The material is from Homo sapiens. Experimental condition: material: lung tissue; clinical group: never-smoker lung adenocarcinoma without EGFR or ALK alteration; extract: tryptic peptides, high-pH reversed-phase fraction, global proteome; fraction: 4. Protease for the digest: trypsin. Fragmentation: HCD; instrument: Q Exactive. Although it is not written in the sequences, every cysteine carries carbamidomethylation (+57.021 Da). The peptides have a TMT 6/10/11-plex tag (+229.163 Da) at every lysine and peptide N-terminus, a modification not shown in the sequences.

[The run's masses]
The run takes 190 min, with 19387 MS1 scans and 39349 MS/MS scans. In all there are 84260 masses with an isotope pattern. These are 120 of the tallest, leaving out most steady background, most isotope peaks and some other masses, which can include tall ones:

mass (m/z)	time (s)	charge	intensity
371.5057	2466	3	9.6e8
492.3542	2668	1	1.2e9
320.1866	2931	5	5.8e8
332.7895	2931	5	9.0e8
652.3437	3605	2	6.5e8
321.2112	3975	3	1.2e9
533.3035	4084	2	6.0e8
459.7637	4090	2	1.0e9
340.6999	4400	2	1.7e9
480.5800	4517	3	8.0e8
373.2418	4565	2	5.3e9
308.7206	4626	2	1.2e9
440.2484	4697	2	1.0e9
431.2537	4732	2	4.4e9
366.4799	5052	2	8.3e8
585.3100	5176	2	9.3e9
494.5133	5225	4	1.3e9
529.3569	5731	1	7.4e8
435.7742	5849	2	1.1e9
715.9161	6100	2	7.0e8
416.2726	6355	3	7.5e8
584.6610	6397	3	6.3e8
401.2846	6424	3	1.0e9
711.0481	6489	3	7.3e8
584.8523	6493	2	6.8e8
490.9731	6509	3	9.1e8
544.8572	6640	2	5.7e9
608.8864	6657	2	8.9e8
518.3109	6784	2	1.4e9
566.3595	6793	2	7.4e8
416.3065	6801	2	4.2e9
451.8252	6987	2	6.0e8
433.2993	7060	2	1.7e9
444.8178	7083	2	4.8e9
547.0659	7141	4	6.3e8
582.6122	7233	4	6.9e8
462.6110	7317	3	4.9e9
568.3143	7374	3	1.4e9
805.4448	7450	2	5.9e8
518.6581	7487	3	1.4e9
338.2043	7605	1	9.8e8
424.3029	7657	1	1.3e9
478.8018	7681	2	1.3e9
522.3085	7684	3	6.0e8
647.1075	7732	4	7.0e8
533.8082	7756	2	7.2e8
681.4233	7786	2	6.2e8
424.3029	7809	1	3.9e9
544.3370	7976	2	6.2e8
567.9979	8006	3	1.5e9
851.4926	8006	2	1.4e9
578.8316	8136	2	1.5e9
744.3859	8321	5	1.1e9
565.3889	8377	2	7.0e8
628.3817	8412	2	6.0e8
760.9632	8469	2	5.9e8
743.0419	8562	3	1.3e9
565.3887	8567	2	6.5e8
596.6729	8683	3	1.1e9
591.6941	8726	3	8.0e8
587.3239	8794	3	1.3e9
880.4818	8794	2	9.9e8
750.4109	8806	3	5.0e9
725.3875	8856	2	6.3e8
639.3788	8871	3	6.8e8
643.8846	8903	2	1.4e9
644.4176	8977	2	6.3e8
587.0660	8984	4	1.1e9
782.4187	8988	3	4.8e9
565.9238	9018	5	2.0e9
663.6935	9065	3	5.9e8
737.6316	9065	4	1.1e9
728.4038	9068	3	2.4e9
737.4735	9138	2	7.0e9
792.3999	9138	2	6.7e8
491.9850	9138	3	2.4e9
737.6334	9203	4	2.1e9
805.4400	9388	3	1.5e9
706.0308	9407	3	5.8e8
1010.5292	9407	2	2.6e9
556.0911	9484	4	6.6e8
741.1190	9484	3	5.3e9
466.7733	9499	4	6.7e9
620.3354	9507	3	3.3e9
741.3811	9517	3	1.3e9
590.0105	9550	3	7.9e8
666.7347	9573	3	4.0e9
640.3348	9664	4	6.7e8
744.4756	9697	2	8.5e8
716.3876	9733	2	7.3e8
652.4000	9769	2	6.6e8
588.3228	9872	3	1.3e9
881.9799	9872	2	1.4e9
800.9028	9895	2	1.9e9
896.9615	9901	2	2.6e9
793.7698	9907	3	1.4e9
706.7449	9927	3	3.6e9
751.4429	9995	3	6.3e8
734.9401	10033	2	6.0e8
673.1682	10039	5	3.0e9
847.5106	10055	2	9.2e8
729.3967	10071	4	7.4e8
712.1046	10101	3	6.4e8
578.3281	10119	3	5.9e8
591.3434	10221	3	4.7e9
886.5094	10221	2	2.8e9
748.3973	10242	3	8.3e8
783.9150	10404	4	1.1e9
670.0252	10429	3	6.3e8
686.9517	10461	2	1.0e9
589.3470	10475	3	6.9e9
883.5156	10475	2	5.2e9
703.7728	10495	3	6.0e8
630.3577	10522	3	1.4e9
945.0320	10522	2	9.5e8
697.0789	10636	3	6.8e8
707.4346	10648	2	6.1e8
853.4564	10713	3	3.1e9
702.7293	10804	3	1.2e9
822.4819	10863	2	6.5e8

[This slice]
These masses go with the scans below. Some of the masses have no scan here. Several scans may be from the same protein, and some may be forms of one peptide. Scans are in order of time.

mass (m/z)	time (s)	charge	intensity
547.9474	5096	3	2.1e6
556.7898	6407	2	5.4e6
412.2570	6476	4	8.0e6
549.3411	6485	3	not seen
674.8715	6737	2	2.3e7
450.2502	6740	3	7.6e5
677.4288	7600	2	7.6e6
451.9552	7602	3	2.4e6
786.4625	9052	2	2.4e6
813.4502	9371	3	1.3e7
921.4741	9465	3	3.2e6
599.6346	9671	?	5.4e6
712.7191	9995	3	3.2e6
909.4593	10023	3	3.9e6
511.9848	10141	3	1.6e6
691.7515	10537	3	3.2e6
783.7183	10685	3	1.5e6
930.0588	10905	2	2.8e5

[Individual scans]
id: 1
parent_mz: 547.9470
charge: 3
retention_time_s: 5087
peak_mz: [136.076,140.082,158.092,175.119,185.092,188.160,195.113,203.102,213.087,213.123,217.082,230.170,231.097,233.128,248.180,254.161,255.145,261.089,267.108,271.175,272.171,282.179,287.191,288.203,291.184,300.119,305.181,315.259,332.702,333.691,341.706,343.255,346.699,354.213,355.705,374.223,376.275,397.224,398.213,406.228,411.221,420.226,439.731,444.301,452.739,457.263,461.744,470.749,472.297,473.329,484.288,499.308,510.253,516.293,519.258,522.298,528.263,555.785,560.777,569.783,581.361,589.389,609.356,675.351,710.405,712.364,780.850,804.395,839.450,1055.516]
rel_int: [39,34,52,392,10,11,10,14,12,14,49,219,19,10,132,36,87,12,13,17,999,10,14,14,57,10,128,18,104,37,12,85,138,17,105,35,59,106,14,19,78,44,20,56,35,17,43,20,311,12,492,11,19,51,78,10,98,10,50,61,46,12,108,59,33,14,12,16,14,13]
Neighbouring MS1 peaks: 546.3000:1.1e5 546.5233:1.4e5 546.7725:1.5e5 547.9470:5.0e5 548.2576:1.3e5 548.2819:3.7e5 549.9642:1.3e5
Putative IDs:
  IEHTETDTVDPR (99%)
Annotated peaks: 158.09 (y1-NH3), 175.12 (y1), 185.09 (int DP-CO), 203.10 (int TE-CO), 213.09 (int DP), 217.08 (int TD), 230.17 (cleaved tag), 231.10 (int TE), 254.16 (y2-H2O), 255.15 (y2-NH3), 267.11 (int EH), 272.17 (y2), 305.18 (b3^2), 315.26 (a1), 343.26 (b1), 346.70 (b4-H2O^2), 355.71 (b4^2), 411.22 (b5-H2O^2), 420.23 (b5^2), 444.30 (a2), 461.74 (b6-H2O^2), 470.75 (b6^2), 472.30 (b2), 519.26 (b7-H2O^2), 528.26 (b7^2), 569.78 (b8-H2O^2), 581.36 (a3), 609.36 (b3), 710.41 (b4), 839.45 (b5), 1055.52 (b7)

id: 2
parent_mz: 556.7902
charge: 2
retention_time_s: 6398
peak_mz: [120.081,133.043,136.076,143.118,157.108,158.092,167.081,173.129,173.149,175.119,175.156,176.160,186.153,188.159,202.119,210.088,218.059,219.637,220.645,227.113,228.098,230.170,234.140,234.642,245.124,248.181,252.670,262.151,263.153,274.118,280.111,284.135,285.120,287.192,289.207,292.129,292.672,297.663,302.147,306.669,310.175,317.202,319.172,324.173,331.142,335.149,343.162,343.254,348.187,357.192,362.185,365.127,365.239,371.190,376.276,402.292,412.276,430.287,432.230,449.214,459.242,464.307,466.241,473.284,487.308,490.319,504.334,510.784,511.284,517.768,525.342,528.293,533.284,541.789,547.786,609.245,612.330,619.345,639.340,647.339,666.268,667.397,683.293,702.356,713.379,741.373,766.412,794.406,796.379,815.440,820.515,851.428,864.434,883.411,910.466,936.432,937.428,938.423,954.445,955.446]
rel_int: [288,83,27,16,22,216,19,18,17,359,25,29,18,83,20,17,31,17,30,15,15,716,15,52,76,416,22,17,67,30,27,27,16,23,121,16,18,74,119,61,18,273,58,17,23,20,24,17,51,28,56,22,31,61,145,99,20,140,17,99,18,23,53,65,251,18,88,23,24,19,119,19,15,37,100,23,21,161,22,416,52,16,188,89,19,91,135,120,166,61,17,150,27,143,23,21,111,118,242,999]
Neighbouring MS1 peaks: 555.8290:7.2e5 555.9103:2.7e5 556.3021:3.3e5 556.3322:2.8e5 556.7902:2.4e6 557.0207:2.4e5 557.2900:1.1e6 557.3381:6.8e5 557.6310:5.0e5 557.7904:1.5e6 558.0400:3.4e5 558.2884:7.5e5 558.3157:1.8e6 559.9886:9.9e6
Putative IDs:
  SIGCFGSR (99%)
Annotated peaks: 120.08 (imm. F), 133.04 (imm. C(cam)), 157.11 (y1-H2O), 158.09 (y1-NH3), 175.12 (y1), 230.17 (cleaved tag), 245.12 (y2-NH3), 262.15 (y2), 274.12 (int FGS-H2O), 289.21 (a1), 292.13 (int FGS), 302.15 (y3-NH3), 317.20 (b1), 319.17 (y3), 331.14 (int IGC), 365.13 (int GCF), 402.29 (a2), 412.28 (b2-H2O), 430.29 (b2), 449.21 (y4-NH3), 466.24 (y4), 487.31 (b3), 547.79 (precursor-H2O^2), 609.25 (y5-NH3), 619.35 (a4), 647.34 (b4), 666.27 (y6-NH3), 683.29 (y6), 766.41 (a5), 794.41 (b5), 796.38 (y7), 851.43 (b6)

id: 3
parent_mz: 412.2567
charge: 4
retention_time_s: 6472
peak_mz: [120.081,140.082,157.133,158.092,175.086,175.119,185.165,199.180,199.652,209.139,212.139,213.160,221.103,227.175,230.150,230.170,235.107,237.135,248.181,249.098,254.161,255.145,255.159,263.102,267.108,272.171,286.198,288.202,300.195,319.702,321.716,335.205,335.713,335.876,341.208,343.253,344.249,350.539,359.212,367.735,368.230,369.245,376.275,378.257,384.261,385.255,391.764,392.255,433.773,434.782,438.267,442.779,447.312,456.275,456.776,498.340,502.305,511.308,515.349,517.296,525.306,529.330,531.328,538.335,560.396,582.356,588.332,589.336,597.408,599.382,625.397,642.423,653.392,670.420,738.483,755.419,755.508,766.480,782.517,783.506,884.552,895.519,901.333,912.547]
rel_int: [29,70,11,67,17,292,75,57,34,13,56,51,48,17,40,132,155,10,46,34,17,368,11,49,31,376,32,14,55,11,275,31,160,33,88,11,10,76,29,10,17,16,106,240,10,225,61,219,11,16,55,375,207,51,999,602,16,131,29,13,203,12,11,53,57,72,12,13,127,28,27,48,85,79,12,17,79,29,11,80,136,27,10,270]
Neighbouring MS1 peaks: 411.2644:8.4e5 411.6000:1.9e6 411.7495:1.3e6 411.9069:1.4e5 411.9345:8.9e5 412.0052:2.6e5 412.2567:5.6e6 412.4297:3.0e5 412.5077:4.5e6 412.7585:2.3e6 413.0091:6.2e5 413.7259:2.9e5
Putative IDs:
  RVNAIEHVIIPR (99%)
Annotated peaks: 158.09 (y1-NH3), 175.12 (y1), 185.17 (int VI-CO), 199.18 (int II-CO), 209.14 (int HV-CO), 213.16 (int VI), 227.18 (int II), 230.17 (cleaved tag), 237.14 (int HV), 249.10 (int EH-H2O), 254.16 (y2-H2O), 255.15 (y2-NH3), 267.11 (int EH), 272.17 (y2), 300.20 (b3^2), 335.71 (b4^2), 350.54 (b7^3), 367.74 (y6^2), 368.23 (y3-NH3), 385.26 (y3), 392.26 (b5^2), 456.78 (b6^2), 498.34 (y4), 525.31 (b7^2), 582.36 (b3-NH3), 597.41 (y5), 599.38 (b3), 642.42 (a4), 653.39 (b4-NH3), 670.42 (b4), 755.51 (a5), 766.48 (b5-NH3), 783.51 (b5), 884.55 (a6), 895.52 (b6-NH3), 912.55 (b6)

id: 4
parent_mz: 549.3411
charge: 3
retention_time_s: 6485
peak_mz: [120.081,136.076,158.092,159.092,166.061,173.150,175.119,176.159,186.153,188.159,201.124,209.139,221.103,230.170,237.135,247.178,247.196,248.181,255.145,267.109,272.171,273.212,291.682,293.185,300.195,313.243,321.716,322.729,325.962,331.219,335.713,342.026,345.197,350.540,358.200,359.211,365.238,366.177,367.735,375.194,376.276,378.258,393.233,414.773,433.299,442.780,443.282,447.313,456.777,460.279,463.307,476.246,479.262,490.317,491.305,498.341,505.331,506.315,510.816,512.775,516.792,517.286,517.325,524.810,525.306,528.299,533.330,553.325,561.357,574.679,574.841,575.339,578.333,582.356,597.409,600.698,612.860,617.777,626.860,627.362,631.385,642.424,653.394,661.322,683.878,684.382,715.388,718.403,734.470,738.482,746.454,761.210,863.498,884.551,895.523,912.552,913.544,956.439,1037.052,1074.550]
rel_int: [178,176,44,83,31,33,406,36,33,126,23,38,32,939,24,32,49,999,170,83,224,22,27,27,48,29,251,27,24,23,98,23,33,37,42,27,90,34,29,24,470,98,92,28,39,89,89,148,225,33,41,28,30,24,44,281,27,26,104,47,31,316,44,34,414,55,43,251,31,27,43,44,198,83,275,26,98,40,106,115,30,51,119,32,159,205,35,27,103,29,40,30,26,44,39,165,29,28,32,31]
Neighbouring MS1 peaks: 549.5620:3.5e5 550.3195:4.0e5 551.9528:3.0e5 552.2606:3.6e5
Same neutral mass as scan 3, at another charge and at about the same time. Recurring here: scan 3's b6, b6^2, b7^2, y1, y2, y4, y5 and y6^2.
Putative IDs:
  RVNAIEHVIIPR (99%)
Annotated peaks: 158.09 (y1-NH3), 175.12 (y1), 230.17 (cleaved tag), 255.15 (y2-NH3), 272.17 (y2), 291.68 (b3-NH3^2), 300.20 (b3^2), 335.71 (b4^2), 366.18 (int EHV), 367.74 (y6^2), 456.78 (b6^2), 479.26 (int IEHV), 498.34 (y4), 516.79 (b7-NH3^2), 525.31 (b7^2), 574.84 (b8^2), 575.34 (b8^2 M+1), 582.36 (b3-NH3), 597.41 (y5), 631.39 (b9^2), 653.39 (b4-NH3), 734.47 (y6), 884.55 (a6), 895.52 (b6-NH3), 912.55 (b6)

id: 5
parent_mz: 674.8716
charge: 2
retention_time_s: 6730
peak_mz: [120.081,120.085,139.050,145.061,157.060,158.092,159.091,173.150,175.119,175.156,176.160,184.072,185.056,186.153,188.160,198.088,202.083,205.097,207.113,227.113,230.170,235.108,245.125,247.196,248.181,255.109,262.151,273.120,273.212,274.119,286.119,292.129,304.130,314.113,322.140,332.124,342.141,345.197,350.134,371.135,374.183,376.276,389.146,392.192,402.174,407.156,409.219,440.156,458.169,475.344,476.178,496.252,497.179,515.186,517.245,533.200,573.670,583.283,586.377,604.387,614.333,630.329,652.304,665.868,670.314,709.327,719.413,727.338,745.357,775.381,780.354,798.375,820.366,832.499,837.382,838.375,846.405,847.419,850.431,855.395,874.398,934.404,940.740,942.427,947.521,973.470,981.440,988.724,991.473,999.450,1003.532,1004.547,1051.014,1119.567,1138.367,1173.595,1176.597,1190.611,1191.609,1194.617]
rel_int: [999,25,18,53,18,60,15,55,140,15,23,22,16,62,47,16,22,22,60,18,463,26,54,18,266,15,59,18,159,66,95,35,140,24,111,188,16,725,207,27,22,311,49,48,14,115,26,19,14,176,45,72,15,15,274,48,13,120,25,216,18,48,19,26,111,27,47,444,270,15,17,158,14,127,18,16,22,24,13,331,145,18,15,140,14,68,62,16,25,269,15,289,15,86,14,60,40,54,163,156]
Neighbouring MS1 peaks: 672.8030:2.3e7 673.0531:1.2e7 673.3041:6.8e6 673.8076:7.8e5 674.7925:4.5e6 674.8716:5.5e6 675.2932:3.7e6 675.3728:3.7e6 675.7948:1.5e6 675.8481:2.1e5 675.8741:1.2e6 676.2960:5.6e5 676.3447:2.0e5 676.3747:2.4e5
Putative IDs:
  N(deam)GDLDEVK (99%)
Annotated peaks: 230.17 (cleaved tag), 345.20 (b1), 376.28 (y1), 475.34 (y2), 517.25 (b3), 586.38 (y3-H2O), 604.39 (y3), 630.33 (b4), 665.87 (precursor-H2O^2), 719.41 (y4), 745.36 (b5), 832.50 (y5), 846.41 (a6), 874.40 (b6), 947.52 (y6), 973.47 (b7), 1004.55 (y7)

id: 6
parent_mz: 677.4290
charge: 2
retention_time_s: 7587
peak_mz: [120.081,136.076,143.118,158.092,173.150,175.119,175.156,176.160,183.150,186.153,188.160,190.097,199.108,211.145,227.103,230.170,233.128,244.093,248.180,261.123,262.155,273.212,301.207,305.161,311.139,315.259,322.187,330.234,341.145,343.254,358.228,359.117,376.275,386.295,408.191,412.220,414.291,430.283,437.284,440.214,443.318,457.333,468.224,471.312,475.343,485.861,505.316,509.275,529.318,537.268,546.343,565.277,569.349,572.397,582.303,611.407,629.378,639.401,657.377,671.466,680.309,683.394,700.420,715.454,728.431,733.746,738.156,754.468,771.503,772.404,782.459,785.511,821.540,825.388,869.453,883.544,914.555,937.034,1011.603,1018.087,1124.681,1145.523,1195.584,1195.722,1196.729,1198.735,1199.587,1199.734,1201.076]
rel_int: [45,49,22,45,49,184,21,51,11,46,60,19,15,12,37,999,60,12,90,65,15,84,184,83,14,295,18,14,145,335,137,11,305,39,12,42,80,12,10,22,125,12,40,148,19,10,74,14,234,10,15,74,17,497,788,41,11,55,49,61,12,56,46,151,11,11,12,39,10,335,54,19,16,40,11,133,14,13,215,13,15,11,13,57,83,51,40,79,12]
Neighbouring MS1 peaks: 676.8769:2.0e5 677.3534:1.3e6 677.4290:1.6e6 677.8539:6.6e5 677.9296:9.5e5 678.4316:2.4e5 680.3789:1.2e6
Putative IDs:
  IPENVPVK (99%)
Annotated peaks: 230.17 (cleaved tag), 315.26 (a1), 341.15 (int PEN), 343.25 (b1), 376.28 (y1), 440.21 (int PENV), 457.33 (y2-H2O), 475.34 (y2), 537.27 (int PENVP), 569.35 (b3), 572.40 (y3), 671.47 (y4), 683.39 (b4), 754.47 (a5), 782.46 (b5), 785.51 (y5), 914.56 (y6), 1011.60 (y7)

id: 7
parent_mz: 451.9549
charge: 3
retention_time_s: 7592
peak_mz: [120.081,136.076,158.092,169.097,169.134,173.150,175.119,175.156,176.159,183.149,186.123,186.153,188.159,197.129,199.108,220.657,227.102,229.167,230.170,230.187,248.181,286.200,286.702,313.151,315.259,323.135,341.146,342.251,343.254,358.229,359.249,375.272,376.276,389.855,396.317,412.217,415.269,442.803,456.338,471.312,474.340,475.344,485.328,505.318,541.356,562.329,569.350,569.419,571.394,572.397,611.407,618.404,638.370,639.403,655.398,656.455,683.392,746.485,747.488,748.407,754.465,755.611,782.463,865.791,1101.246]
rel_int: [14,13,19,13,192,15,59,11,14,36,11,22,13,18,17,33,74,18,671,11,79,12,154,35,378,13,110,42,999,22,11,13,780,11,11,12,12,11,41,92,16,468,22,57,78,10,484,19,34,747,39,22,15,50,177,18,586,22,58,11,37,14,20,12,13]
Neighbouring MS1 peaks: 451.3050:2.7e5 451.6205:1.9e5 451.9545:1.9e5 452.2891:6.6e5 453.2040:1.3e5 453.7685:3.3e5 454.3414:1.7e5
Same neutral mass as scan 6, in a different charge state and at about the same time. The peaks in common include scan 6's b1, b3, b4, b5, y1, y2 and y3.
Putative IDs:
  IPENVPVK (99%)
Annotated peaks: 169.13 (int VP-CO), 197.13 (int VP), 199.11 (int PE-CO), 227.10 (int PE), 230.17 (cleaved tag), 286.70 (y3^2), 315.26 (a1), 323.14 (int PEN-H2O), 341.15 (int PEN), 343.25 (b1), 359.25 (y1-NH3), 376.28 (y1), 475.34 (y2), 541.36 (a3), 569.35 (b3), 572.40 (y3), 655.40 (a4), 683.39 (b4), 754.47 (a5), 782.46 (b5)

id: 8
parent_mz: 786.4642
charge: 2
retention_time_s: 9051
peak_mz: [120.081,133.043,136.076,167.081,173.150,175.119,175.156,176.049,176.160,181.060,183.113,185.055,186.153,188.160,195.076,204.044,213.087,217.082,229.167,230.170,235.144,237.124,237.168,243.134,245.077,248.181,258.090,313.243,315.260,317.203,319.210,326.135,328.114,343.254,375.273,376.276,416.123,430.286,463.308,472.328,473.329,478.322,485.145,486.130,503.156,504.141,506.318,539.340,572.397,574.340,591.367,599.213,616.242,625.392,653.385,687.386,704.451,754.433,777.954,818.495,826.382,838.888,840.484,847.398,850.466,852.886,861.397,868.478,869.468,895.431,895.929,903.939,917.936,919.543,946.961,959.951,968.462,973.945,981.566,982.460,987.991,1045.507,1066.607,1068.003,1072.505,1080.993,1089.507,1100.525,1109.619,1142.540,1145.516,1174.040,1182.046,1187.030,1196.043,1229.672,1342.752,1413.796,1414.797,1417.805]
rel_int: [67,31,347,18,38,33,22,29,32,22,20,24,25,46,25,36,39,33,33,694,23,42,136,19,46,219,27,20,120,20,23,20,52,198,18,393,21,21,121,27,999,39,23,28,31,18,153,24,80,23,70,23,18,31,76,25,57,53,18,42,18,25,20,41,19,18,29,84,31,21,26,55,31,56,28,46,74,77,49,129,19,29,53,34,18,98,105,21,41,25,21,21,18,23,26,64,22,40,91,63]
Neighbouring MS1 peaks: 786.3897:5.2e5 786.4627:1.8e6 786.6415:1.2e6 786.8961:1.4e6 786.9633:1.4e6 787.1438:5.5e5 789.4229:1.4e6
Putative IDs:
  LYFTNLQSK (99%)
Annotated peaks: 120.08 (imm. F), 136.08 (imm. Y), 230.17 (cleaved tag), 315.26 (a1), 343.25 (b1), 376.28 (y1), 463.31 (y2), 478.32 (a2), 506.32 (b2), 574.34 (y3-NH3), 591.37 (y3), 625.39 (a3), 653.39 (b3), 704.45 (y4), 754.43 (b4), 777.95 (precursor-NH3^2), 818.50 (y5), 840.48 (a5), 850.47 (b5-H2O), 868.48 (b5), 919.54 (y6), 981.57 (b6), 1066.61 (y7), 1109.62 (b7), 1229.67 (y8)

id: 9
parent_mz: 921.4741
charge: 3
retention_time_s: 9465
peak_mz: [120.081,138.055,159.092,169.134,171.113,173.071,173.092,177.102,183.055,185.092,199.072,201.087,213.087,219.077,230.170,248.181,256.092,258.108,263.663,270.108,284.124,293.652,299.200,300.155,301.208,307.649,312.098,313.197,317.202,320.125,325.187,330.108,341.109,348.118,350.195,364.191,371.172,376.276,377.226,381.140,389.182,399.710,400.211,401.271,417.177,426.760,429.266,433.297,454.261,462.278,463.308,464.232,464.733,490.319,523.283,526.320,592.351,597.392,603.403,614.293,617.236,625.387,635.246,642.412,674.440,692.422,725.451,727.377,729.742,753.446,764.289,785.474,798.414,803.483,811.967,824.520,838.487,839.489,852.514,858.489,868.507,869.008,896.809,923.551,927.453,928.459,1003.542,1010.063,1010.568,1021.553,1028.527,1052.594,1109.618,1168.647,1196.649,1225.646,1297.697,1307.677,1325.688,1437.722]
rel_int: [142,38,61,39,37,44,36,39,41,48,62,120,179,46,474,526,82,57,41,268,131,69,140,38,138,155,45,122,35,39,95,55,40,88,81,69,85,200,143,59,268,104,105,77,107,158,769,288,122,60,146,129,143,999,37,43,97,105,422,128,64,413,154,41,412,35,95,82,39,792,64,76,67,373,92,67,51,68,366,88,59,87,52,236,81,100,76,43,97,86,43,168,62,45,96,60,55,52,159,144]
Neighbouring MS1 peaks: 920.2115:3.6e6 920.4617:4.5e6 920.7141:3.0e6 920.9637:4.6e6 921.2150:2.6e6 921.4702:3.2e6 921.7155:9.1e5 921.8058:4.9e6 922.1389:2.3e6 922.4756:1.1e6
Putative IDs: unidentified

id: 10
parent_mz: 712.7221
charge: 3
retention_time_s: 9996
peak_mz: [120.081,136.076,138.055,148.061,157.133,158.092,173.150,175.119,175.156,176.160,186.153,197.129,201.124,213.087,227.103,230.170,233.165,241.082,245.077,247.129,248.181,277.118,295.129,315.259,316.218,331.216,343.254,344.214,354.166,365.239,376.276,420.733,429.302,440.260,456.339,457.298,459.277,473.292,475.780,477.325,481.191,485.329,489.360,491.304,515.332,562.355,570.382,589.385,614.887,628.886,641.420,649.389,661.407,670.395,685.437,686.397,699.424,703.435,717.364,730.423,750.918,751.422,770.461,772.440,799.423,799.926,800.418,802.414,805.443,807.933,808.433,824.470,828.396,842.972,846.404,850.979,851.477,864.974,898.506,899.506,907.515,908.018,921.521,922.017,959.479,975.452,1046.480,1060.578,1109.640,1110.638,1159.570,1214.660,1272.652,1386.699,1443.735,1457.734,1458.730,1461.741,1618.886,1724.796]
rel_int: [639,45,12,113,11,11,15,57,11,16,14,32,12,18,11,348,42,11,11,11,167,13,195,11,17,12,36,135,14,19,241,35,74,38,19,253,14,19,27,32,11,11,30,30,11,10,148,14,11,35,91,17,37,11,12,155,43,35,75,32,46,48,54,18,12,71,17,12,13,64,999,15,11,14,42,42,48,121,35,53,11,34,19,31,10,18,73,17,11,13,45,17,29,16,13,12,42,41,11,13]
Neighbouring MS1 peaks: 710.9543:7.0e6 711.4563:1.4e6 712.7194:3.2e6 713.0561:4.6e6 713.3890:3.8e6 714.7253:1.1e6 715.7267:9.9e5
Putative IDs:
  NLLAEEKDEDLLFE (99%)
Annotated peaks: 120.08 (imm. F), 148.06 (y1), 230.17 (cleaved tag), 245.08 (int DE), 277.12 (y2-H2O), 295.13 (y2), 316.22 (a1), 344.21 (b1), 429.30 (a2), 457.30 (b2), 473.29 (int KD), 570.38 (b3), 628.89 (b7^2), 641.42 (b4), 686.40 (b8^2), 717.36 (int KDED), 750.92 (b9^2), 751.42 (b9^2 M+1), 770.46 (b5), 799.42 (b10-H2O^2), 799.93 (b10-NH3^2), 808.43 (b10^2), 864.97 (b11^2), 899.51 (b6), 921.52 (b12^2), 922.02 (b12^2 M+1)

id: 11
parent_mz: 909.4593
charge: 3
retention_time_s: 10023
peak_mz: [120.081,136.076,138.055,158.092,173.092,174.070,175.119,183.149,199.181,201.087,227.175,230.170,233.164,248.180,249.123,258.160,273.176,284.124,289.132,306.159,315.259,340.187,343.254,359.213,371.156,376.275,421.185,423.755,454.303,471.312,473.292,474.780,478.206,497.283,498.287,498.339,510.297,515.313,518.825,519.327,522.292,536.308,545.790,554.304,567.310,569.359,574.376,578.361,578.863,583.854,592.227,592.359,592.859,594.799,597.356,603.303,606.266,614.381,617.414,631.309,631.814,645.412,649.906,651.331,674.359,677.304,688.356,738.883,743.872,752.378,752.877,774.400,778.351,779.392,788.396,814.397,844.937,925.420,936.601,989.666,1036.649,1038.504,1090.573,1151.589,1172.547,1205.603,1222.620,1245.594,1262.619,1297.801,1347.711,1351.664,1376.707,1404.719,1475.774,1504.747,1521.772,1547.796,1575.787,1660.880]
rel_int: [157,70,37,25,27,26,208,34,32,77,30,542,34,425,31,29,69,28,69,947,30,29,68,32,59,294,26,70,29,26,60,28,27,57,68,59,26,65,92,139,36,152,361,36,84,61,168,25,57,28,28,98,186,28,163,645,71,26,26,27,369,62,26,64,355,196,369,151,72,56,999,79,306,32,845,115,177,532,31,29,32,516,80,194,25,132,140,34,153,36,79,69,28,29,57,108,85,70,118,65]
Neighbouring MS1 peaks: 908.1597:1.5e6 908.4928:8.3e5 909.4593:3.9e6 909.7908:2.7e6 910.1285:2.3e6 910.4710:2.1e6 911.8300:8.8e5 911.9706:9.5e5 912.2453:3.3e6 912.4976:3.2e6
Putative IDs:
  ERVPYTDDGLEAIIFTAQGDMR (99%)
Annotated peaks: 120.08 (imm. F), 136.08 (imm. Y), 158.09 (y1-NH3), 173.09 (int TA), 175.12 (y1), 199.18 (int II-CO), 201.09 (int EA), 227.18 (int II), 230.17 (cleaved tag), 249.12 (int FT), 258.16 (b2^2), 289.13 (y2-NH3), 306.16 (y2), 359.21 (b1), 421.19 (y3), 478.21 (y4), 498.29 (b2-NH3), 515.31 (b2), 545.79 (b7^2), 592.23 (int PYTDD), 597.36 (b3-NH3), 603.30 (b8^2), 606.27 (y5), 614.38 (b3), 631.81 (b9^2), 677.30 (y6), 688.36 (b10^2), 743.87 (b11-H2O^2), 752.38 (y14-H2O^2), 752.88 (b11^2), 778.35 (y7), 779.39 (b12-H2O^2), 788.40 (b12^2), 844.94 (b13^2), 925.42 (y8), 1038.50 (y9), 1090.57 (b7), 1151.59 (y10), 1205.60 (b8), 1222.62 (y11), 1245.59 (b9-NH3), 1262.62 (b9), 1351.66 (y12), 1504.75 (b11), 1521.77 (y14), 1547.80 (a12), 1575.79 (b12)

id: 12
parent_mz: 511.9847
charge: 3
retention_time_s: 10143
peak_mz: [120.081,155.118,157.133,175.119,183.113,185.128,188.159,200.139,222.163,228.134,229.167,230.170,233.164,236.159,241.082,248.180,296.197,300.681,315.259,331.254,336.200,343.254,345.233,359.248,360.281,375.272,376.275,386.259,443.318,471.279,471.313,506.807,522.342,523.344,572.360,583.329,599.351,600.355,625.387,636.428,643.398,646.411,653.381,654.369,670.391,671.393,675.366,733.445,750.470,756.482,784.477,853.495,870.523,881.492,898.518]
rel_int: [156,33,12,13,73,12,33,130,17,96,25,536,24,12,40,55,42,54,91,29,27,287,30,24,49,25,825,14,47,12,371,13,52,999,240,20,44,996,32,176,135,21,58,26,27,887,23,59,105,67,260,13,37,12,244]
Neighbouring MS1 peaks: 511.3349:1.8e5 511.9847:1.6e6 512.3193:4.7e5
Putative IDs:
  LQEALNLFK (99%)
Annotated peaks: 120.08 (imm. F), 157.13 (int AL-CO), 185.13 (int AL), 200.14 (int LN-CO), 228.13 (int LN), 230.17 (cleaved tag), 315.26 (a1), 343.25 (b1), 359.25 (y1-NH3), 376.28 (y1), 443.32 (a2), 471.31 (b2), 523.34 (y2), 572.36 (a3), 583.33 (b3-NH3), 600.36 (b3), 636.43 (y3), 643.40 (a4), 653.38 (b4-H2O), 654.37 (b4-NH3), 671.39 (b4), 733.45 (y4-NH3), 750.47 (y4), 756.48 (a5), 784.48 (b5), 870.52 (a6), 881.49 (b6-NH3), 898.52 (b6)

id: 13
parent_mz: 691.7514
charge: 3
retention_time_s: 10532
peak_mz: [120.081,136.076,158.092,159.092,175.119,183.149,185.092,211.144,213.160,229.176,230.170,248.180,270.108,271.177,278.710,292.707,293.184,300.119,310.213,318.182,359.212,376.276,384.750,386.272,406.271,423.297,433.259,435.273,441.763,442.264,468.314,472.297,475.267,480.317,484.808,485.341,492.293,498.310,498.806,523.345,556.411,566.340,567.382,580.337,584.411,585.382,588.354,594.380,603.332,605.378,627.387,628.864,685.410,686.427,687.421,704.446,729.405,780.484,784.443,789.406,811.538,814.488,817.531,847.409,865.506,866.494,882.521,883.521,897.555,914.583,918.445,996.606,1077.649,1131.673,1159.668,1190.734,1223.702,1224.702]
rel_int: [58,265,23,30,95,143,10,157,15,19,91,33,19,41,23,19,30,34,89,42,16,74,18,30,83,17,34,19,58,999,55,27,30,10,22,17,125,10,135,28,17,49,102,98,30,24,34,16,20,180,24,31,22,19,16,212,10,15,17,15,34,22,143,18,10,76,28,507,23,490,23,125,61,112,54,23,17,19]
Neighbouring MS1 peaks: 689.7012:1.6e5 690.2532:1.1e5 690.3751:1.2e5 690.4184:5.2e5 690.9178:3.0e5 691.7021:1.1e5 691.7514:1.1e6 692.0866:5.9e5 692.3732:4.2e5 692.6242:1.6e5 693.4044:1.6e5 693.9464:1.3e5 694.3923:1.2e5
Putative IDs:
  RVVPSDLYPLVLGFLR (99%)
Annotated peaks: 120.08 (imm. F), 136.08 (imm. Y), 158.09 (y1-NH3), 175.12 (y1), 183.15 (int PL-CO), 185.09 (int PS), 211.14 (int PL), 213.16 (int LV), 230.17 (cleaved tag), 271.18 (y2-NH3), 292.71 (b3^2), 300.12 (int PSD), 310.21 (int PLV), 318.18 (int LGF), 384.75 (b5^2), 386.27 (b1), 423.30 (int PLVL), 433.26 (b6-H2O^2), 435.27 (y3), 442.26 (b6^2), 468.31 (b2-NH3), 475.27 (y4-NH3), 480.32 (int PLVLG), 485.34 (b2), 492.29 (y4), 498.81 (b7^2), 556.41 (a3), 567.38 (b3-NH3), 580.34 (b8^2), 584.41 (b3), 588.35 (y5-NH3), 605.38 (y5), 627.39 (int PLVLGF), 628.86 (b9^2), 685.41 (b10^2), 687.42 (y6-NH3), 704.45 (y6), 817.53 (y7), 865.51 (b6-H2O), 866.49 (b6-NH3), 883.52 (b6), 897.56 (y8-NH3), 914.58 (y8), 996.61 (b7), 1077.65 (y9), 1131.67 (a8), 1159.67 (b8), 1190.73 (y10)

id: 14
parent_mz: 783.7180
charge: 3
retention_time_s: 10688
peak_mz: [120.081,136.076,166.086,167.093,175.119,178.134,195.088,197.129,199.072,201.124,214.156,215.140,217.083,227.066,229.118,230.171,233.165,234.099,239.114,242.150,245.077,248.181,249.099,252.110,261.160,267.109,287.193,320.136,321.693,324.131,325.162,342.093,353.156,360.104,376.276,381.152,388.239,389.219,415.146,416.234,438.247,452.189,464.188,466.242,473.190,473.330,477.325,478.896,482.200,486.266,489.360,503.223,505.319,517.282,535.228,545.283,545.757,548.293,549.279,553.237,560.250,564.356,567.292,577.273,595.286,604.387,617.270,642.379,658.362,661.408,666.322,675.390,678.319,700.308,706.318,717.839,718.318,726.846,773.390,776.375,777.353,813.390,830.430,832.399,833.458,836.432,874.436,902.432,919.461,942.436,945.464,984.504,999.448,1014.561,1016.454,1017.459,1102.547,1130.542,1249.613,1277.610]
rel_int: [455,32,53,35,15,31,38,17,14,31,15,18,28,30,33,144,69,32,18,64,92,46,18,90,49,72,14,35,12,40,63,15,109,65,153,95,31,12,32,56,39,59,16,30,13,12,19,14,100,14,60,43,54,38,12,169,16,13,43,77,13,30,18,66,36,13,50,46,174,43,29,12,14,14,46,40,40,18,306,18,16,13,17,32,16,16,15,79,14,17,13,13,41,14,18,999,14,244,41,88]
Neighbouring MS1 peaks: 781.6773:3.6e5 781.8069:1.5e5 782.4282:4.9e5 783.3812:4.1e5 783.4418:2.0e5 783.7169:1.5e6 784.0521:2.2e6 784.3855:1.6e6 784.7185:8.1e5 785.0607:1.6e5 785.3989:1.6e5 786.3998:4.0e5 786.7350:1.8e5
Putative IDs:
  GEELDEDLFLQLTGGHEAF (99%)
Annotated peaks: 120.08 (imm. F), 166.09 (y1), 167.09 (int GH-CO), 195.09 (int GH), 197.13 (int LT-H2O), 201.12 (int LD-CO), 214.16 (int LQ-CO), 215.14 (int LT), 217.08 (int DE-CO), 227.07 (int DE-H2O), 229.12 (int LD), 230.17 (cleaved tag), 233.17 (int LF-CO), 239.11 (int HE-CO), 242.15 (int LQ), 245.08 (int DE), 249.10 (int HE-H2O), 252.11 (int GGH), 261.16 (int LF), 267.11 (int HE), 287.19 (b1), 324.13 (int GHE), 342.09 (int DED-H2O), 353.16 (int TGGH), 360.10 (int DED), 381.15 (int GGHE), 388.24 (a2), 389.22 (int FLQ), 416.23 (b2), 473.19 (int LDED), 503.22 (y4), 517.28 (a3), 545.28 (b3), 560.25 (y5), 617.27 (y6), 658.36 (b4), 700.31 (y7-H2O), 718.32 (y7), 773.39 (b5), 813.39 (y8-H2O), 874.44 (a6), 902.43 (b6), 942.44 (y9-NH3), 999.45 (b7-H2O), 1017.46 (b7), 1102.55 (a8), 1130.54 (b8), 1249.61 (a9), 1277.61 (b9)

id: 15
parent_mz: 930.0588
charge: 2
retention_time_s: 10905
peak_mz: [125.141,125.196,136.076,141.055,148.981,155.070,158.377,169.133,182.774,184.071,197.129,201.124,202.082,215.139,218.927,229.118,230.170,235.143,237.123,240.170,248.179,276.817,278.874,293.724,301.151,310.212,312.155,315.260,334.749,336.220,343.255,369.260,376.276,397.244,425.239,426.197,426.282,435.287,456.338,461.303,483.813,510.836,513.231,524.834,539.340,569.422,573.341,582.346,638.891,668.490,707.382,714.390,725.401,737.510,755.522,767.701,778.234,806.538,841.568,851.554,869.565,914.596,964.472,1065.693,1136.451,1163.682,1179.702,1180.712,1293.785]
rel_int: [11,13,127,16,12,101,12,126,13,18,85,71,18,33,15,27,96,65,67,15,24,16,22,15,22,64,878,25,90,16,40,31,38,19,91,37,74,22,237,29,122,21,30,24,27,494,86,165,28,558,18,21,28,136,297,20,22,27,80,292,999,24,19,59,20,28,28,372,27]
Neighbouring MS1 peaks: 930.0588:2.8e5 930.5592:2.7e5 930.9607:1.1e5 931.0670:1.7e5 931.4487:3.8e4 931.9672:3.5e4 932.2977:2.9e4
Putative IDs:
  LLIVSNPVDILTYVA (80%)
  LIIVSNPVDILTYVA (15%)
The I/L forms fit the peaks equally well.
Annotated peaks, taking the likeliest candidate: 136.08 (imm. Y), 169.13 (int PV-CO), 184.07 (int SN-H2O), 197.13 (int PV), 201.12 (int DI-CO), 202.08 (int SN), 215.14 (int LT), 229.12 (int DI), 230.17 (cleaved tag), 301.15 (int VSN), 312.16 (int PVD), 315.26 (a1), 343.26 (b1), 425.24 (int PVDI), 426.20 (int NPVD), 456.34 (b2), 569.42 (b3), 668.49 (b4), 737.51 (b5-H2O), 755.52 (b5), 841.57 (a6), 851.55 (b6-H2O), 869.57 (b6), 1065.69 (b8), 1163.68 (b9-NH3), 1180.71 (b9)

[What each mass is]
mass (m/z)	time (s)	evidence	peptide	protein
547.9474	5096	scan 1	IEHTETDTVDPR	TMEM63B
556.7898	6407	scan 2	SIGCFGSR	PKP2
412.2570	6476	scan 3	RVNAIEHVIIPR	ATP6V1D
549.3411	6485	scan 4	RVNAIEHVIIPR	ATP6V1D
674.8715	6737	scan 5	N(deam)GDLDEVK	MTPN
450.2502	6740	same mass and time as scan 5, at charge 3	N(deam)GDLDEVK	MTPN
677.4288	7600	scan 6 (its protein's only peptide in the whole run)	IPENVPVK	CHMP6 (rests on one peptide)
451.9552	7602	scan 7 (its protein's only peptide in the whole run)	IPENVPVK	CHMP6 (rests on one peptide)
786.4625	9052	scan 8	LYFTNLQSK	TMEM63B
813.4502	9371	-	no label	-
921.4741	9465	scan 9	no label	-
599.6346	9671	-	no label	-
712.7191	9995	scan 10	NLLAEEKDEDLLFE	ATP6V1D
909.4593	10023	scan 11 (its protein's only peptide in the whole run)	ERVPYTDDGLEAIIFTAQGDMR	RFC2 (rests on one peptide)
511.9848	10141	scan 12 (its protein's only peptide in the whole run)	LQEALNLFK	GNAS (rests on one peptide)
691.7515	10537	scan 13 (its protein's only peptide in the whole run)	RVVPSDLYPLVLGFLR	NOLC1 (rests on one peptide)
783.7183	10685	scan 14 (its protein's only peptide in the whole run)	GEELDEDLFLQLTGGHEAF	FERMT3 (rests on one peptide)
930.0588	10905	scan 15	LLIVSNPVDILTYVA (I or L uncertain)	LDHA (or a close relative)

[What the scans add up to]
- Scans 1 and 8: 2 peptides of Mechanosensitive cation channel TMEM63B (TMEM63B, Q5T3F8). These scans cover residues 296-304 and 743-754 of its 832 residues.
- Scans 3, 4 and 10: 2 peptides of V-type proton ATPase subunit D (ATP6V1D, Q9Y5K8). These scans cover residues 168-179 and 234-247 of its 247 residues.